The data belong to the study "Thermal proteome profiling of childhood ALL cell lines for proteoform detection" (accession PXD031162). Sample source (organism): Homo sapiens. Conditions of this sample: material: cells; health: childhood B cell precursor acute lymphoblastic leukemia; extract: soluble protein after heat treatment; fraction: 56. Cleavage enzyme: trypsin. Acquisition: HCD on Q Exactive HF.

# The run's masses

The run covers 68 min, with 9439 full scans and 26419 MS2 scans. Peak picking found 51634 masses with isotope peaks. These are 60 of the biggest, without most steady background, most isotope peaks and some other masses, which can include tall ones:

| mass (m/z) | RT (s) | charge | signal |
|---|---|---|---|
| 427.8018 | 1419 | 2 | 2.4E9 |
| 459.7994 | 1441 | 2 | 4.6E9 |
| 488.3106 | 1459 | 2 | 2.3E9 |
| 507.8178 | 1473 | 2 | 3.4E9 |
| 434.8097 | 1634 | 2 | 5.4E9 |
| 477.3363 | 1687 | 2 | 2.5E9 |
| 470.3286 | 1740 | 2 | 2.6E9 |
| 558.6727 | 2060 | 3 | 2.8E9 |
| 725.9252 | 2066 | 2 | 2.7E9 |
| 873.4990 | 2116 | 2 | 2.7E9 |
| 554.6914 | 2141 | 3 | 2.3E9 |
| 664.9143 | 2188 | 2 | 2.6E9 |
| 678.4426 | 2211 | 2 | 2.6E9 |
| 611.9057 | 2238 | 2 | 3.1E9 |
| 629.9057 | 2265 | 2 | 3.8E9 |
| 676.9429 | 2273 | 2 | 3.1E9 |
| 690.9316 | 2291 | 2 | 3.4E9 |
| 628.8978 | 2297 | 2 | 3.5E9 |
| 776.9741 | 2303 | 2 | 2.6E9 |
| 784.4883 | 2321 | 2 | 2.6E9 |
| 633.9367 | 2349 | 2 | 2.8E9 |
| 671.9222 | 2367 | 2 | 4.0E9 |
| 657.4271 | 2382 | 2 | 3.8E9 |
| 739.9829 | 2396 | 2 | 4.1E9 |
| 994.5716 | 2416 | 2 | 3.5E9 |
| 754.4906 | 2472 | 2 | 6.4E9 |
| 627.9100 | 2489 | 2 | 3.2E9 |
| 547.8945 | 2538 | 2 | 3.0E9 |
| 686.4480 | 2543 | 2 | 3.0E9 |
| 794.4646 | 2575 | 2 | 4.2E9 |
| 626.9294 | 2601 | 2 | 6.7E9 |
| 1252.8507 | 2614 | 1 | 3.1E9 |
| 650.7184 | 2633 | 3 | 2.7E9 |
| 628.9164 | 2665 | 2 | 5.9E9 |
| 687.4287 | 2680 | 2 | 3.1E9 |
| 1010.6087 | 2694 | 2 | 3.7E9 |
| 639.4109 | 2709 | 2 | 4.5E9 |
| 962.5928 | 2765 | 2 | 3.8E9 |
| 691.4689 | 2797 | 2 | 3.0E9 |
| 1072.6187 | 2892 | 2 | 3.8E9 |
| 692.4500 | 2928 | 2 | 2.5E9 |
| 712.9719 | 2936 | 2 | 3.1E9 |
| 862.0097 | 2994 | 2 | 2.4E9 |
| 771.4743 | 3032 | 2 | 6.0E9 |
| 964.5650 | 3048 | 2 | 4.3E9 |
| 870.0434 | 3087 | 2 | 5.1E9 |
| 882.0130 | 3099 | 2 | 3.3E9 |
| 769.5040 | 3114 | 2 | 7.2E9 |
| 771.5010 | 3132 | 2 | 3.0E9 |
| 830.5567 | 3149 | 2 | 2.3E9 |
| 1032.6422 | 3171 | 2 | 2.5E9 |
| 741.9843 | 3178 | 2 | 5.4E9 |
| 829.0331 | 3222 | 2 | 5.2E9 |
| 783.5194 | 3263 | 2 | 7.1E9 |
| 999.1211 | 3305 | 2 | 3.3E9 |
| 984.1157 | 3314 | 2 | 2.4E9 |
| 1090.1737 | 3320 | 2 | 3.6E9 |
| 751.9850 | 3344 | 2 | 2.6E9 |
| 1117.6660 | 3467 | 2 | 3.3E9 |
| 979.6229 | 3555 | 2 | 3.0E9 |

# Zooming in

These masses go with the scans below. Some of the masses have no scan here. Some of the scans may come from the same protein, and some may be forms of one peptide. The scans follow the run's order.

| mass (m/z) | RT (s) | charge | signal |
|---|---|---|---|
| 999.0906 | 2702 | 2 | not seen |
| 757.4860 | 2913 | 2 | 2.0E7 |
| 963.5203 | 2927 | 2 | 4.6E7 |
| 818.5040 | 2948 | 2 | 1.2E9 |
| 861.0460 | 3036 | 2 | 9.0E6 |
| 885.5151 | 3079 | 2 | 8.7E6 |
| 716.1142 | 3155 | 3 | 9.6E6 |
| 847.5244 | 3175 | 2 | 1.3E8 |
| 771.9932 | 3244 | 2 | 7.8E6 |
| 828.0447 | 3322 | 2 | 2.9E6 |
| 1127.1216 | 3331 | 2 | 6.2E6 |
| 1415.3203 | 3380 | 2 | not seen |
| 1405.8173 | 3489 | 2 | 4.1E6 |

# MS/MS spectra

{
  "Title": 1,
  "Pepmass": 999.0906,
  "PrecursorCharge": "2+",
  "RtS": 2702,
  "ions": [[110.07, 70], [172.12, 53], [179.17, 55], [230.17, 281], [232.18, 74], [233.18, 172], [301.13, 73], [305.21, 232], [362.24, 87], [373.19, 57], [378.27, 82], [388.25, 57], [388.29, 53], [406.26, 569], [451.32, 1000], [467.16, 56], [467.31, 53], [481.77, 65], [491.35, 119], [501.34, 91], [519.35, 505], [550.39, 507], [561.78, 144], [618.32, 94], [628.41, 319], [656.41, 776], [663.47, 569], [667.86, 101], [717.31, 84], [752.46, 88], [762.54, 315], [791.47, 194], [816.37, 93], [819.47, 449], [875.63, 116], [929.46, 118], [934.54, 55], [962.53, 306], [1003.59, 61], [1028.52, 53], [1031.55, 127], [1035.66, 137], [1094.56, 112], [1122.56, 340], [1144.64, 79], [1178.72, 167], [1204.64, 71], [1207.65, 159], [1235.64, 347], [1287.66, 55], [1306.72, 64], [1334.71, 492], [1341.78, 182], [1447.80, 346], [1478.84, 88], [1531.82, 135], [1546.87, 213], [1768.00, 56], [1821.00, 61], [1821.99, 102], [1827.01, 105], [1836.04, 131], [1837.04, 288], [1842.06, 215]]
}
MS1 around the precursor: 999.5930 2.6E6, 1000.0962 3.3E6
Marked peaks: 451.32 y1 +K(tmtpro), 550.39 y2 +V, 663.47 y3 +L, 762.54 y4 +V, 875.63 y5 +I, 1035.66 y6 +C(cam), 1178.72 y7 +E(me), 1341.78 y8 +Y, 1478.84 y9 +H, 406.26 b1 +(tmtpro)-T, 519.35 b2 +L, 656.41 b3 +H, 819.47 b4 +Y, 962.53 b5 +E(me), 481.77 b5 2+, 1122.56 b6 +C(cam), 561.78 b6 2+, 1235.64 b7 +I, 618.32 b7 2+, 1334.71 b8 +V, 667.86 b8 2+, 1447.80 b9 +L, 1546.87 b10 +V, 501.34 b2-H2O, 378.27 a1, 491.35 a2, 628.41 a3, 791.47 a4, 934.54 a5, 1094.56 a6, 1207.65 a7, 1306.72 a8, 301.13 HY internal, 373.19 C(cam)IV internal, 467.16 YE(me)C(cam) internal, 110.07 immonium H, 305.21 intact tag
Match: (tmtpro)-TLHYE(me)C(cam)IVLVK(tmtpro) 90%
Protein: ADP-sugar pyrophosphatase (NUDT5, Q9UKK9)

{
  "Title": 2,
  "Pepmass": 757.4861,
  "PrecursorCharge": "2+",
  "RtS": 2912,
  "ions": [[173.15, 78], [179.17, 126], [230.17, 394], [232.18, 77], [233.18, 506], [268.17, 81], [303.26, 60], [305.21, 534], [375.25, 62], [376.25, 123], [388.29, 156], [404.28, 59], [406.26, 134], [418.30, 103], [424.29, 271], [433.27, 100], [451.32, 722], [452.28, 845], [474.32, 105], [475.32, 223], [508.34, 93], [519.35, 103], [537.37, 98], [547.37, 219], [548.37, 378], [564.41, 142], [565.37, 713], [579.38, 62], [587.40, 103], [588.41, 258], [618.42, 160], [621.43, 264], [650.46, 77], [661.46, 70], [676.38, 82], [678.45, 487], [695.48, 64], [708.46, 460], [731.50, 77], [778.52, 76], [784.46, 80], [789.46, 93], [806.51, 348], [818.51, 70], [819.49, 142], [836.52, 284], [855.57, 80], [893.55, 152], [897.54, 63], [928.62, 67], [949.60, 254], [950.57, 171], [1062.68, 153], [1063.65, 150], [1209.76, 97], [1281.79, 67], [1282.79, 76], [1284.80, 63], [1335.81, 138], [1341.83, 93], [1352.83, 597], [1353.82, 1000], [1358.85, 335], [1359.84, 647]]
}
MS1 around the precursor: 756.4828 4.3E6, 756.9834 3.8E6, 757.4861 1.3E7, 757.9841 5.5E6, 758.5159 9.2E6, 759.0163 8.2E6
Marked peaks: 451.32 y1 +K(tmtpro), 564.41 y2 +L, 621.43 y3 +G, 708.46 y4 +S, 836.52 y5 +Q, 949.60 y6 +L, 1062.68 y7 +L, 452.28 b1 +(tmtpro)-F, 565.37 b2 +L, 678.45 b3 +L, 806.51 b4 +Q, 893.55 b5 +S, 950.57 b6 +G, 1063.65 b7 +L, 818.51 y5-H2O, 819.49 y5-NH3, 424.29 a1, 537.37 a2, 650.46 a3, 778.52 a4, 305.21 intact tag
Match: (tmtpro)-FLLQSGLK(tmtpro) 99%
Protein: Ankyrin repeat domain-containing protein 16 (ANKRD16, Q6P6B7)

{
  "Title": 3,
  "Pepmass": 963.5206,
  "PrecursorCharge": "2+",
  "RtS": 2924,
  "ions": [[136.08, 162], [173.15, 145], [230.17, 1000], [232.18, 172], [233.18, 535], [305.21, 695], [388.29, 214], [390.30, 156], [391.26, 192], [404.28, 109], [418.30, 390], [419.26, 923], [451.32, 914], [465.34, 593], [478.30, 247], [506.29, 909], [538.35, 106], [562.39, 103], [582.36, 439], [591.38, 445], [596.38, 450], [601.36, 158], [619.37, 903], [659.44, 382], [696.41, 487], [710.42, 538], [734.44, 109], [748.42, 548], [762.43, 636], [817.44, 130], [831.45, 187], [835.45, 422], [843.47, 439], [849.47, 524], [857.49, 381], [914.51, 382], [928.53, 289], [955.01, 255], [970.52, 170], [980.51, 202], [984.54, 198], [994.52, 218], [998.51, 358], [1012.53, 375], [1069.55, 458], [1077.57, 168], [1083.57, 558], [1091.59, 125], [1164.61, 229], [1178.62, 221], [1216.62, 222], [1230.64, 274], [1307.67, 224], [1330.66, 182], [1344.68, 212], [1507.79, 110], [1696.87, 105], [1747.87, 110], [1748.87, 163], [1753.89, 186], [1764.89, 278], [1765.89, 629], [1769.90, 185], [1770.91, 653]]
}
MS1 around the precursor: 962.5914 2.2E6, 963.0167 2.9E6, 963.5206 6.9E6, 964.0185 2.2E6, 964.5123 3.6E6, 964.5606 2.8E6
Marked peaks: 451.32 y1 +K(tmtpro), 582.36 y2 +M, 696.41 y3 +N, 843.47 y4 +F, 914.51 y5 +A, 1077.57 y6 +Y, 1164.61 y7 +S, 1307.67 y8 +E(me), 1507.79 y10 +SL, 419.26 b1 +(tmtpro)-N, 506.29 b2 +S, 619.37 b3 +L, 762.43 b4 +E(me), 849.47 b5 +S, 1012.53 b6 +Y, 1083.57 b7 +A, 1230.64 b8 +F, 1344.68 b9 +N, 601.36 b3-H2O, 831.45 b5-H2O, 994.52 b6-H2O, 391.26 a1, 478.30 a2, 591.38 a3, 734.44 a4, 984.54 a6, 955.01 parent-NH3 2+, 136.08 immonium Y, 305.21 intact tag
Match: (tmtpro)-NSLE(me)SYAFNMK(tmtpro) 85%; else another sequence or form 15%
Protein: Heat shock cognate 71 kDa protein (HSPA8, P11142)

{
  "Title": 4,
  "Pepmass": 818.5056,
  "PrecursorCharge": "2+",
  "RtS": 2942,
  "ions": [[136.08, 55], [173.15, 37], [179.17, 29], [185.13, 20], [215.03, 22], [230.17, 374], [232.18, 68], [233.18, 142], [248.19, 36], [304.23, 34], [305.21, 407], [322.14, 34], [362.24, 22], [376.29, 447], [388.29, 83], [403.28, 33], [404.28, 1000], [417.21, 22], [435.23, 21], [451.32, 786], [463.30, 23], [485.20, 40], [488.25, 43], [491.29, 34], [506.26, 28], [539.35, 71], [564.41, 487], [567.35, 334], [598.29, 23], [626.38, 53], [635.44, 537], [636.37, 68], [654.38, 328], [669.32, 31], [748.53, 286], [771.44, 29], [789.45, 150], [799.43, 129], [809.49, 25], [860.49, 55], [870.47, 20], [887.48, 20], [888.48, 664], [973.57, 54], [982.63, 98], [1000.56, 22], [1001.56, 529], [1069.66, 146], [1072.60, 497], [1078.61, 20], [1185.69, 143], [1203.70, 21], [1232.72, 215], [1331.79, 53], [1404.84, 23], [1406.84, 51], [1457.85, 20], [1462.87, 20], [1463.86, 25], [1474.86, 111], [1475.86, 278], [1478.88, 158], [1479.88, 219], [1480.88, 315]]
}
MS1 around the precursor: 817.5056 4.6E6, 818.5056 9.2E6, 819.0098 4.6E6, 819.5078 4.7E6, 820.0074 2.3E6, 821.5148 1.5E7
Marked peaks: 451.32 y1 +K(tmtpro), 564.41 y2 +L, 635.44 y3 +A, 748.53 y4 +L, 982.63 y6 +YA, 1069.66 y7 +S, 1232.72 y8 +Y, 404.28 b1 +(tmtpro)-V, 567.35 b2 +Y, 654.38 b3 +S, 888.48 b5 +YA, 1001.56 b6 +L, 1072.60 b7 +A, 1185.69 b8 +L, 636.37 b3-H2O, 799.43 b4-H2O, 870.47 b5-H2O, 376.29 a1, 539.35 a2, 626.38 a3, 860.49 a5, 973.57 a6, 809.49 parent-H2O 2+, 185.13 AL internal, 322.14 SYA internal, 435.23 SYAL internal, 485.20 YSYA internal, 136.08 immonium Y, 305.21 intact tag
Match: (tmtpro)-VYSYALALK(tmtpro) 99%
Protein: ADP-sugar pyrophosphatase (NUDT5, Q9UKK9)

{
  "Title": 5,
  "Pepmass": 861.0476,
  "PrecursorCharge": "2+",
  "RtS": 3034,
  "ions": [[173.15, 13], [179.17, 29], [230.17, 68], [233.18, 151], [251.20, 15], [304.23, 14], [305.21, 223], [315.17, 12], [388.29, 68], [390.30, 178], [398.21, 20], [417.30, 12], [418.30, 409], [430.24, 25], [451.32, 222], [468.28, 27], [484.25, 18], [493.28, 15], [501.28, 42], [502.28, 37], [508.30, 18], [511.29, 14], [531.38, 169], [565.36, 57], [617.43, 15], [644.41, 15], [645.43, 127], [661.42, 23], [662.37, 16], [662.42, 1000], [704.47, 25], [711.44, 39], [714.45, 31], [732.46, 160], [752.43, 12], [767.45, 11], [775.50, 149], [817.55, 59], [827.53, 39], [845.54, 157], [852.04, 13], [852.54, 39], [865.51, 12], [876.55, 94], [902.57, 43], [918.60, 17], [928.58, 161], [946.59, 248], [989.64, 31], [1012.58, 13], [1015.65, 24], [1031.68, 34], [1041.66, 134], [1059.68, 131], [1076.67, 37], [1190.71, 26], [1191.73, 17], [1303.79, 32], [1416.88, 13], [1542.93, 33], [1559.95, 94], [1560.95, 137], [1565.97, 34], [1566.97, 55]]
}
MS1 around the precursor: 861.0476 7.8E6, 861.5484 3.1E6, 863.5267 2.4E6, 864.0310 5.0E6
Marked peaks: 451.32 y1 +K(tmtpro), 565.36 y2 +N, 662.42 y3 +P, 775.50 y4 +L, 876.55 y5 +T, 989.64 y6 +L, 1076.67 y7 +S, 1190.71 y8 +N, 1303.79 y9 +L, 418.30 b1 +(tmtpro)-I, 531.38 b2 +L, 645.43 b3 +N, 732.46 b4 +S, 845.54 b5 +L, 946.59 b6 +T, 1059.68 b7 +L, 644.41 y3-H2O, 714.45 b4-H2O, 827.53 b5-H2O, 928.58 b6-H2O, 1041.66 b7-H2O, 390.30 a1, 617.43 a3, 704.47 a4, 817.55 a5, 918.60 a6, 1031.68 a7, 852.04 parent-H2O 2+, 852.54 parent-NH3 2+, 315.17 LNS internal, 305.21 intact tag
Match: (tmtpro)-ILNSLTLPNK(tmtpro) 99%
Protein: Rapamycin-insensitive companion of mTOR (RICTOR, Q6R327)
Probable second peptide in the scan: (tmtpro)-YVANLFPYK(tmtpro), charge 2, m/z 862.01; its peaks: 711.44 y3, 752.43 b4, 865.51 b5, 1012.58 b6

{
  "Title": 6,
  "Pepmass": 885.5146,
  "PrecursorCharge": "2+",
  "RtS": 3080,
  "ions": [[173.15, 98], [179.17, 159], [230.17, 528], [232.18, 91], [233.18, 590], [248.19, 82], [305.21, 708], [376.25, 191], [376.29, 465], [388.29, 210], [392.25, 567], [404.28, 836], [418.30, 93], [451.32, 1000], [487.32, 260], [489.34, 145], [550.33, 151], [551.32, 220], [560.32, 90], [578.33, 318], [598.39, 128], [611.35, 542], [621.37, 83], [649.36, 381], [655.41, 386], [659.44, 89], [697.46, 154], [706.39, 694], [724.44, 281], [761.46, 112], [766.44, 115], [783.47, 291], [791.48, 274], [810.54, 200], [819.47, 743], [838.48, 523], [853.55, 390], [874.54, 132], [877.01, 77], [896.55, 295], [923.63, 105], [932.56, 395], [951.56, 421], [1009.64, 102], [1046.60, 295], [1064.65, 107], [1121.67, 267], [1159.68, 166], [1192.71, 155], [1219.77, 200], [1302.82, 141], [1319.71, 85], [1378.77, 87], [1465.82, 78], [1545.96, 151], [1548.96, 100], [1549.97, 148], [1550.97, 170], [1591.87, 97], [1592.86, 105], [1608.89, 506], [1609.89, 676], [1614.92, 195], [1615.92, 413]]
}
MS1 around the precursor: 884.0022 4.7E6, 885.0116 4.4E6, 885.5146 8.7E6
Marked peaks: 451.32 y1 +K(tmtpro), 611.35 y2 +C(cam), 724.44 y3 +L, 838.48 y4 +N, 951.56 y5 +I, 1064.65 y6 +I, 1121.67 y7 +G, 1192.71 y8 +A, 392.25 b1 +(tmtpro)-S, 578.33 b2 +W, 649.36 b3 +A, 706.39 b4 +G, 819.47 b5 +I, 932.56 b6 +I, 1046.60 b7 +N, 1159.68 b8 +L, 1319.71 b9 +C(cam), 560.32 b2-H2O, 550.33 a2, 621.37 a3, 791.48 a5, 877.01 parent-NH3 2+, 305.21 intact tag
Match: (tmtpro)-SWAGIINLC(cam)K(tmtpro) 99%
Protein: Rapamycin-insensitive companion of mTOR (RICTOR, Q6R327)

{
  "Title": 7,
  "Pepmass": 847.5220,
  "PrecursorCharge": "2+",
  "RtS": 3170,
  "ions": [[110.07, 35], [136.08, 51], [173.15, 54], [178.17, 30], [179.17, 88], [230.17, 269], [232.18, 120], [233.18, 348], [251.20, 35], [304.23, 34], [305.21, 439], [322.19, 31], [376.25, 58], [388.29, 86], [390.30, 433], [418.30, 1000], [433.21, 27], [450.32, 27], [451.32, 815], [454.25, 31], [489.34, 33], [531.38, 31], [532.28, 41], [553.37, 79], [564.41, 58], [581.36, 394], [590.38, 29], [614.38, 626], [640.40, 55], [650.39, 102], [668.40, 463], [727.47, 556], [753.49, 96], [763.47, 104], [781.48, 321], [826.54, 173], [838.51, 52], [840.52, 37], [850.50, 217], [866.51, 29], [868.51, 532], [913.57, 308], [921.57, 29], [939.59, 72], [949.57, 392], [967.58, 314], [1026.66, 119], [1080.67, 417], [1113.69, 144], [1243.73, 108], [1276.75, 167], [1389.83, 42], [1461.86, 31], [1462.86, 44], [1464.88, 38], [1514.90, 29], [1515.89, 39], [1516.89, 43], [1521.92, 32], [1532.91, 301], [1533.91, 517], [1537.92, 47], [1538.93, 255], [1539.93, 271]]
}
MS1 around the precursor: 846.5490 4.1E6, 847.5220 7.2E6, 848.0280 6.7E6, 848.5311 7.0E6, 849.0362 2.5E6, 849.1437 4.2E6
Marked peaks: 451.32 y1 +K(tmtpro), 614.38 y2 +Y, 727.47 y3 +L, 826.54 y4 +V, 913.57 y5 +S, 1026.66 y6 +L, 1113.69 y7 +S, 1276.75 y8 +Y, 418.30 b1 +(tmtpro)-L, 581.36 b2 +Y, 668.40 b3 +S, 781.48 b4 +L, 868.51 b5 +S, 967.58 b6 +V, 1080.67 b7 +L, 1243.73 b8 +Y, 650.39 b3-H2O, 763.47 b4-H2O, 850.50 b5-H2O, 949.57 b6-H2O, 390.30 a1, 553.37 a2, 640.40 a3, 753.49 a4, 840.52 a5, 939.59 a6, 838.51 parent-H2O 2+, 136.08 immonium Y, 305.21 intact tag
Match: (tmtpro)-LYSLSVLYK(tmtpro) 99%
Protein: Synaptobrevin homolog YKT6 (YKT6, O15498)

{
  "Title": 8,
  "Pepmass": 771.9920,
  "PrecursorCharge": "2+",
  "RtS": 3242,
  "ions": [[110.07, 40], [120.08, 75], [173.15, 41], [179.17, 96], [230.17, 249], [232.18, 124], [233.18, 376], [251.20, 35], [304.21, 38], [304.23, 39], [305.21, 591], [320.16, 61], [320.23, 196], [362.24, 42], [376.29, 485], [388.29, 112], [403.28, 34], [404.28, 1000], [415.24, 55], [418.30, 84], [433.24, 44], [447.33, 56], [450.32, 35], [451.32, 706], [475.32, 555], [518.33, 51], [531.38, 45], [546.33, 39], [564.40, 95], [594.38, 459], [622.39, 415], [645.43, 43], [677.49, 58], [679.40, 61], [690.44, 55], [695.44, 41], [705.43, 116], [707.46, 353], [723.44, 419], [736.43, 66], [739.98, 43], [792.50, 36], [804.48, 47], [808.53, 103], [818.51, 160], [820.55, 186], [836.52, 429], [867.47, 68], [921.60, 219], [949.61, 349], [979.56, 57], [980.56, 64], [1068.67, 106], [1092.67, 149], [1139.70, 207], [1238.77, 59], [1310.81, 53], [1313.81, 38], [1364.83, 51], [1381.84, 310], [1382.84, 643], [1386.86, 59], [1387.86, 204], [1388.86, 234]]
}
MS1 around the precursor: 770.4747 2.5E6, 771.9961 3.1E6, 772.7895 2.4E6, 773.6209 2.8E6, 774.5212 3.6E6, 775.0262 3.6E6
Marked peaks: 451.32 y1 +K(tmtpro), 594.38 y2 +E(me), 707.46 y3 +L, 820.55 y4 +L, 921.60 y5 +T, 1068.67 y6 +F, 1139.70 y7 +A, 404.28 b1 +(tmtpro)-V, 475.32 b2 +A, 622.39 b3 +F, 723.44 b4 +T, 836.52 b5 +L, 949.61 b6 +L, 1092.67 b7 +E(me), 690.44 y3-NH3, 705.43 b4-H2O, 818.51 b5-H2O, 376.29 a1, 447.33 a2, 695.44 a4, 808.53 a5, 320.16 AFT internal, 433.24 AFTL internal, 120.08 immonium F, 305.21 intact tag
Match: (tmtpro)-VAFTLLE(me)K(tmtpro) 90%
Protein: Synaptobrevin homolog YKT6 (YKT6, O15498)

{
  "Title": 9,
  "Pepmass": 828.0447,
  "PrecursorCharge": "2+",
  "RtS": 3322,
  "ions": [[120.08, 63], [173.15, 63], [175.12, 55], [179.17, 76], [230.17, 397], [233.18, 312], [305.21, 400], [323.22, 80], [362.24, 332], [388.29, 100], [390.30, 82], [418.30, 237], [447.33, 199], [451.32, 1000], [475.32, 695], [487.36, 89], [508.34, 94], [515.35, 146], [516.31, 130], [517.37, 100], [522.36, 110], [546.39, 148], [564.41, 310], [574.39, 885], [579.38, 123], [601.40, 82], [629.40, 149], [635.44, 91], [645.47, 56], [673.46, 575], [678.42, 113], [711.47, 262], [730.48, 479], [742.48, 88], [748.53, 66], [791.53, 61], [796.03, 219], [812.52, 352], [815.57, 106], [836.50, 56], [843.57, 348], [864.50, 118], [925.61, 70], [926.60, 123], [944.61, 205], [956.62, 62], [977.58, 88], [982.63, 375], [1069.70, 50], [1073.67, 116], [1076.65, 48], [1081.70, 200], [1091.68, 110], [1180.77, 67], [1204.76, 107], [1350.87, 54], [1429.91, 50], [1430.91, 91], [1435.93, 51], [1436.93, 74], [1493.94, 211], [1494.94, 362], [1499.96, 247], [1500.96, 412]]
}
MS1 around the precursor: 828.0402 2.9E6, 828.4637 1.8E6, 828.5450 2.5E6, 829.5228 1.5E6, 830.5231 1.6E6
Marked peaks: 451.32 y1 +K(tmtpro), 564.41 y2 +I, 711.47 y3 +F, 812.52 y4 +T, 925.61 y5 +I, 982.63 y6 +G, 1081.70 y7 +V, 1180.77 y8 +V, 362.24 b1 +(tmtpro)-G, 475.32 b2 +L, 574.39 b3 +V, 673.46 b4 +V, 730.48 b5 +G, 843.57 b6 +I, 944.61 b7 +T, 1091.68 b8 +F, 1204.76 b9 +I, 926.60 b7-H2O, 1073.67 b8-H2O, 447.33 a2, 546.39 a3, 645.47 a4, 815.57 a6, 120.08 immonium F, 305.21 intact tag
Match: (tmtpro)-GLVVGITFIK(tmtpro) 99%
Protein: KICSTOR complex protein kaptin (KPTN, Q9Y664)

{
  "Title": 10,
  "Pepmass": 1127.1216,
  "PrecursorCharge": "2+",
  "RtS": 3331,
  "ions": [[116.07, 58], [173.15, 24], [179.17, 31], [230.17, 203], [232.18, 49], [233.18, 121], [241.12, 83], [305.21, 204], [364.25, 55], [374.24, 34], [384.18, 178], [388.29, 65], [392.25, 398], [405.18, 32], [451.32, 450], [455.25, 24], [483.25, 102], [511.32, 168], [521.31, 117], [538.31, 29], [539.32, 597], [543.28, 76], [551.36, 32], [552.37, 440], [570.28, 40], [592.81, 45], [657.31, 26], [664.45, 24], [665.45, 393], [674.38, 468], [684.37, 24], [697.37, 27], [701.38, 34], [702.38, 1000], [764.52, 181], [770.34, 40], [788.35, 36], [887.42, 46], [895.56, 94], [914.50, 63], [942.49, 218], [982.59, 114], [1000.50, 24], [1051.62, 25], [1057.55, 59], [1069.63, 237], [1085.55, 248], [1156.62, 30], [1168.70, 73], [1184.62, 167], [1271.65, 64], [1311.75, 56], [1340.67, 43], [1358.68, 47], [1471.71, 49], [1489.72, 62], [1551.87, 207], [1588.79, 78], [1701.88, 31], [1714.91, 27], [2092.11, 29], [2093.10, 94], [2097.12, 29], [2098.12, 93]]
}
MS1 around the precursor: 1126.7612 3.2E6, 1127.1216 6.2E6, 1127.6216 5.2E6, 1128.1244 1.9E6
Marked peaks: 451.32 y1 +K(tmtpro), 552.37 y2 +T, 665.45 y3 +L, 764.52 y4 +V, 895.56 y5 +M, 982.59 y6 +S, 1069.63 y7 +S, 1168.70 y8 +V, 1311.75 y9 +E(me), 1551.87 y11 +PE(me), 392.25 b1 +(tmtpro)-S, 539.32 b2 +F, 702.38 b3 +Y, 942.49 b5 +PE(me), 1085.55 b6 +E(me), 1184.62 b7 +V, 1271.65 b8 +S, 1358.68 b9 +S, 1489.72 b10 +M, 1588.79 b11 +V, 1701.88 b12 +L, 1051.62 y7-H2O, 521.31 b2-H2O, 684.37 b3-H2O, 1340.67 b9-H2O, 1471.71 b10-H2O, 364.25 a1, 511.32 a2, 674.38 a3, 914.50 a5, 1057.55 a6, 1156.62 a7, 241.12 PE(me) internal, 384.18 PE(me)E(me) internal, 405.18 VSSM internal, 483.25 PE(me)E(me)V internal, 570.28 PE(me)E(me)VS internal, 657.31 PE(me)E(me)VSS internal, 305.21 intact tag
Match: (tmtpro)-SFYPE(me)E(me)VSSMVLTK(tmtpro) 90%
Protein: Heat shock cognate 71 kDa protein (HSPA8, P11142)

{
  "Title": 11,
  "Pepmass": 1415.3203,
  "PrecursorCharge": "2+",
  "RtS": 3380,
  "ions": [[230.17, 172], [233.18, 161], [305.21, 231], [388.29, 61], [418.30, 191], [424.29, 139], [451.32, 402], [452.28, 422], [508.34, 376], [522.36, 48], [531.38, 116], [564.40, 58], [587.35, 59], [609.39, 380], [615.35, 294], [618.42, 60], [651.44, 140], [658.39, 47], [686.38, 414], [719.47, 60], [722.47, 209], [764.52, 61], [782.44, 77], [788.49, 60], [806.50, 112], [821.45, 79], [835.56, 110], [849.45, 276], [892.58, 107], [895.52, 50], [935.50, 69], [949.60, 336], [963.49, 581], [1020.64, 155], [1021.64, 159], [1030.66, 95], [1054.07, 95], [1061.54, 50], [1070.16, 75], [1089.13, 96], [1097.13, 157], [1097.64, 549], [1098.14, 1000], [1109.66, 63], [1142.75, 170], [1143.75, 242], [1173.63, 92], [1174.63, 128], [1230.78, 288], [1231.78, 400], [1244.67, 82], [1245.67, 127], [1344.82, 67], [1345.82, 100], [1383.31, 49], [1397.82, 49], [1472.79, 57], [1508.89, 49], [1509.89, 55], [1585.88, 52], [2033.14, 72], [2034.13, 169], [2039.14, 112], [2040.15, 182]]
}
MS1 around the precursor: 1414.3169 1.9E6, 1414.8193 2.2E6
Marked peaks: 451.32 y1 +K(tmtpro), 564.40 y2 +L, 651.44 y3 +S, 764.52 y4 +I, 835.56 y5 +A, 1142.75 y8 +PPL, 418.30 b1 +(tmtpro)-L, 531.38 b2 +L, 618.42 b3 +S, 719.47 b4 +T, 806.50 b5 +S, 788.49 b5-H2O, 305.21 intact tag, 1143.75 y8 isotope
Match: (tmtpro)-LLSTSPM(ox)PTVSSYPPLAISLK(tmtpro) isolated at M+3 90%
Protein: Homeobox protein cut-like 1 (CUX1, P39880)

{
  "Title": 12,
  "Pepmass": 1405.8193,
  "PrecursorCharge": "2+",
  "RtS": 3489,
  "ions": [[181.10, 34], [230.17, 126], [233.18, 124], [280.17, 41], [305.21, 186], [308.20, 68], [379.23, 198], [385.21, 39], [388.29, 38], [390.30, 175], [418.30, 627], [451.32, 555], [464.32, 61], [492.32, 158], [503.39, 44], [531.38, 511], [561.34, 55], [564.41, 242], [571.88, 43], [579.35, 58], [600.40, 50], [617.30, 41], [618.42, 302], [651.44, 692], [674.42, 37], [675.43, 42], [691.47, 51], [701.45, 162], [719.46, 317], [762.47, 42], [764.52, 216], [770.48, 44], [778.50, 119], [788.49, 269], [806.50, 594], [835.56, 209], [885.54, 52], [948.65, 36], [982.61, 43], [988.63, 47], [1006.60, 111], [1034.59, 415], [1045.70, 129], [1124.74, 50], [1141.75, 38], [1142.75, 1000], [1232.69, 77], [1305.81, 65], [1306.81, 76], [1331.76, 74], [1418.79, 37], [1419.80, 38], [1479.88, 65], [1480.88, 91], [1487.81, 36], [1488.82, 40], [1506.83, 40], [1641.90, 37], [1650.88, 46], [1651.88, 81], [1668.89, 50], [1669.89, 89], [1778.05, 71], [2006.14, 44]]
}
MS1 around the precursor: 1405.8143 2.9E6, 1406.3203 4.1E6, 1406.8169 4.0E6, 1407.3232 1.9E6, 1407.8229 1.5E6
Marked peaks: 451.32 y1 +K(tmtpro), 564.41 y2 +L, 651.44 y3 +S, 764.52 y4 +I, 835.56 y5 +A, 948.65 y6 +L, 1045.70 y7 +P, 1142.75 y8 +P, 1305.81 y9 +Y, 1479.88 y11 +SS, 418.30 b1 +(tmtpro)-L, 531.38 b2 +L, 618.42 b3 +S, 719.46 b4 +T, 806.50 b5 +S, 1034.59 b7 +PM, 1232.69 b9 +PT, 1331.76 b10 +V, 1418.79 b11 +S, 1668.89 b13 +SY, 1124.74 y8-H2O, 600.40 b3-H2O, 701.45 b4-H2O, 788.49 b5-H2O, 885.54 b6-H2O, 1487.81 b12-H2O, 1650.88 b13-H2O, 390.30 a1, 503.39 a2, 691.47 a4, 778.50 a5, 1006.60 a7, 308.20 PPL internal, 379.23 PPLA internal, 385.21 PTVS internal, 492.32 PPLAI internal, 579.35 PPLAIS internal, 305.21 intact tag, 1306.81 y9 isotope, 1419.80 b11 isotope, 1480.88 y11 isotope, 1488.82 b12-H2O isotope, 1651.88 b13-H2O isotope, 1669.89 b13 isotope
Match: (tmtpro)-LLSTSPMPTVSSYPPLAISLK(tmtpro) 99%
Protein: Homeobox protein cut-like 1 (CUX1, P39880)

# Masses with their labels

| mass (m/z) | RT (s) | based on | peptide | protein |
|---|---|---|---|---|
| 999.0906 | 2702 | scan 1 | (tmtpro)-TLHYE(me)C(cam)IVLVK(tmtpro) | NUDT5 |
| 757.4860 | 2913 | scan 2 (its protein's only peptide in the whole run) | (tmtpro)-FLLQSGLK(tmtpro) | ANKRD16 (rests on one peptide) |
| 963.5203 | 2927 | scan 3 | (tmtpro)-NSLE(me)SYAFNMK(tmtpro) | HSPA8 |
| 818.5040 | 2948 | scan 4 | (tmtpro)-VYSYALALK(tmtpro) | NUDT5 |
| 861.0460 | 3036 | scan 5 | (tmtpro)-ILNSLTLPNK(tmtpro) | RICTOR |
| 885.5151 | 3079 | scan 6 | (tmtpro)-SWAGIINLC(cam)K(tmtpro) | RICTOR |
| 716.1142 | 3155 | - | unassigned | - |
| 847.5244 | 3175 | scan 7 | (tmtpro)-LYSLSVLYK(tmtpro) | YKT6 |
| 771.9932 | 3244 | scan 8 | (tmtpro)-VAFTLLE(me)K(tmtpro) | YKT6 |
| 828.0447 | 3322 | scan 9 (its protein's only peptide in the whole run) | (tmtpro)-GLVVGITFIK(tmtpro) | KPTN (rests on one peptide) |
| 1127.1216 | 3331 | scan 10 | (tmtpro)-SFYPE(me)E(me)VSSMVLTK(tmtpro) | HSPA8 |
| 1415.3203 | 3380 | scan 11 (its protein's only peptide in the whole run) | (tmtpro)-LLSTSPM(ox)PTVSSYPPLAISLK(tmtpro) isolated at M+3 | CUX1 (rests on one peptide) |
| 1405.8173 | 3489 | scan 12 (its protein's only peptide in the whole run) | (tmtpro)-LLSTSPMPTVSSYPPLAISLK(tmtpro) | CUX1 (rests on one peptide) |

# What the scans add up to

- Scans 1 and 4: 2 peptides of ADP-sugar pyrophosphatase (NUDT5, Q9UKK9). These scans cover residues 71-81 and 197-205 of its 219 residues.
- Scans 3 and 10: 2 peptides of Heat shock cognate 71 kDa protein (HSPA8, P11142). These scans cover residues 113-126 and 540-550 of its 646 residues.
- Scans 5 and 6: 2 peptides of Rapamycin-insensitive companion of mTOR (RICTOR, Q6R327). These scans cover residues 294-303 and 1098-1107 of its 1708 residues.
- Scans 7 and 8: 2 peptides of Synaptobrevin homolog YKT6 (YKT6, O15498). These scans cover residues 3-11 and 89-96 of its 198 residues.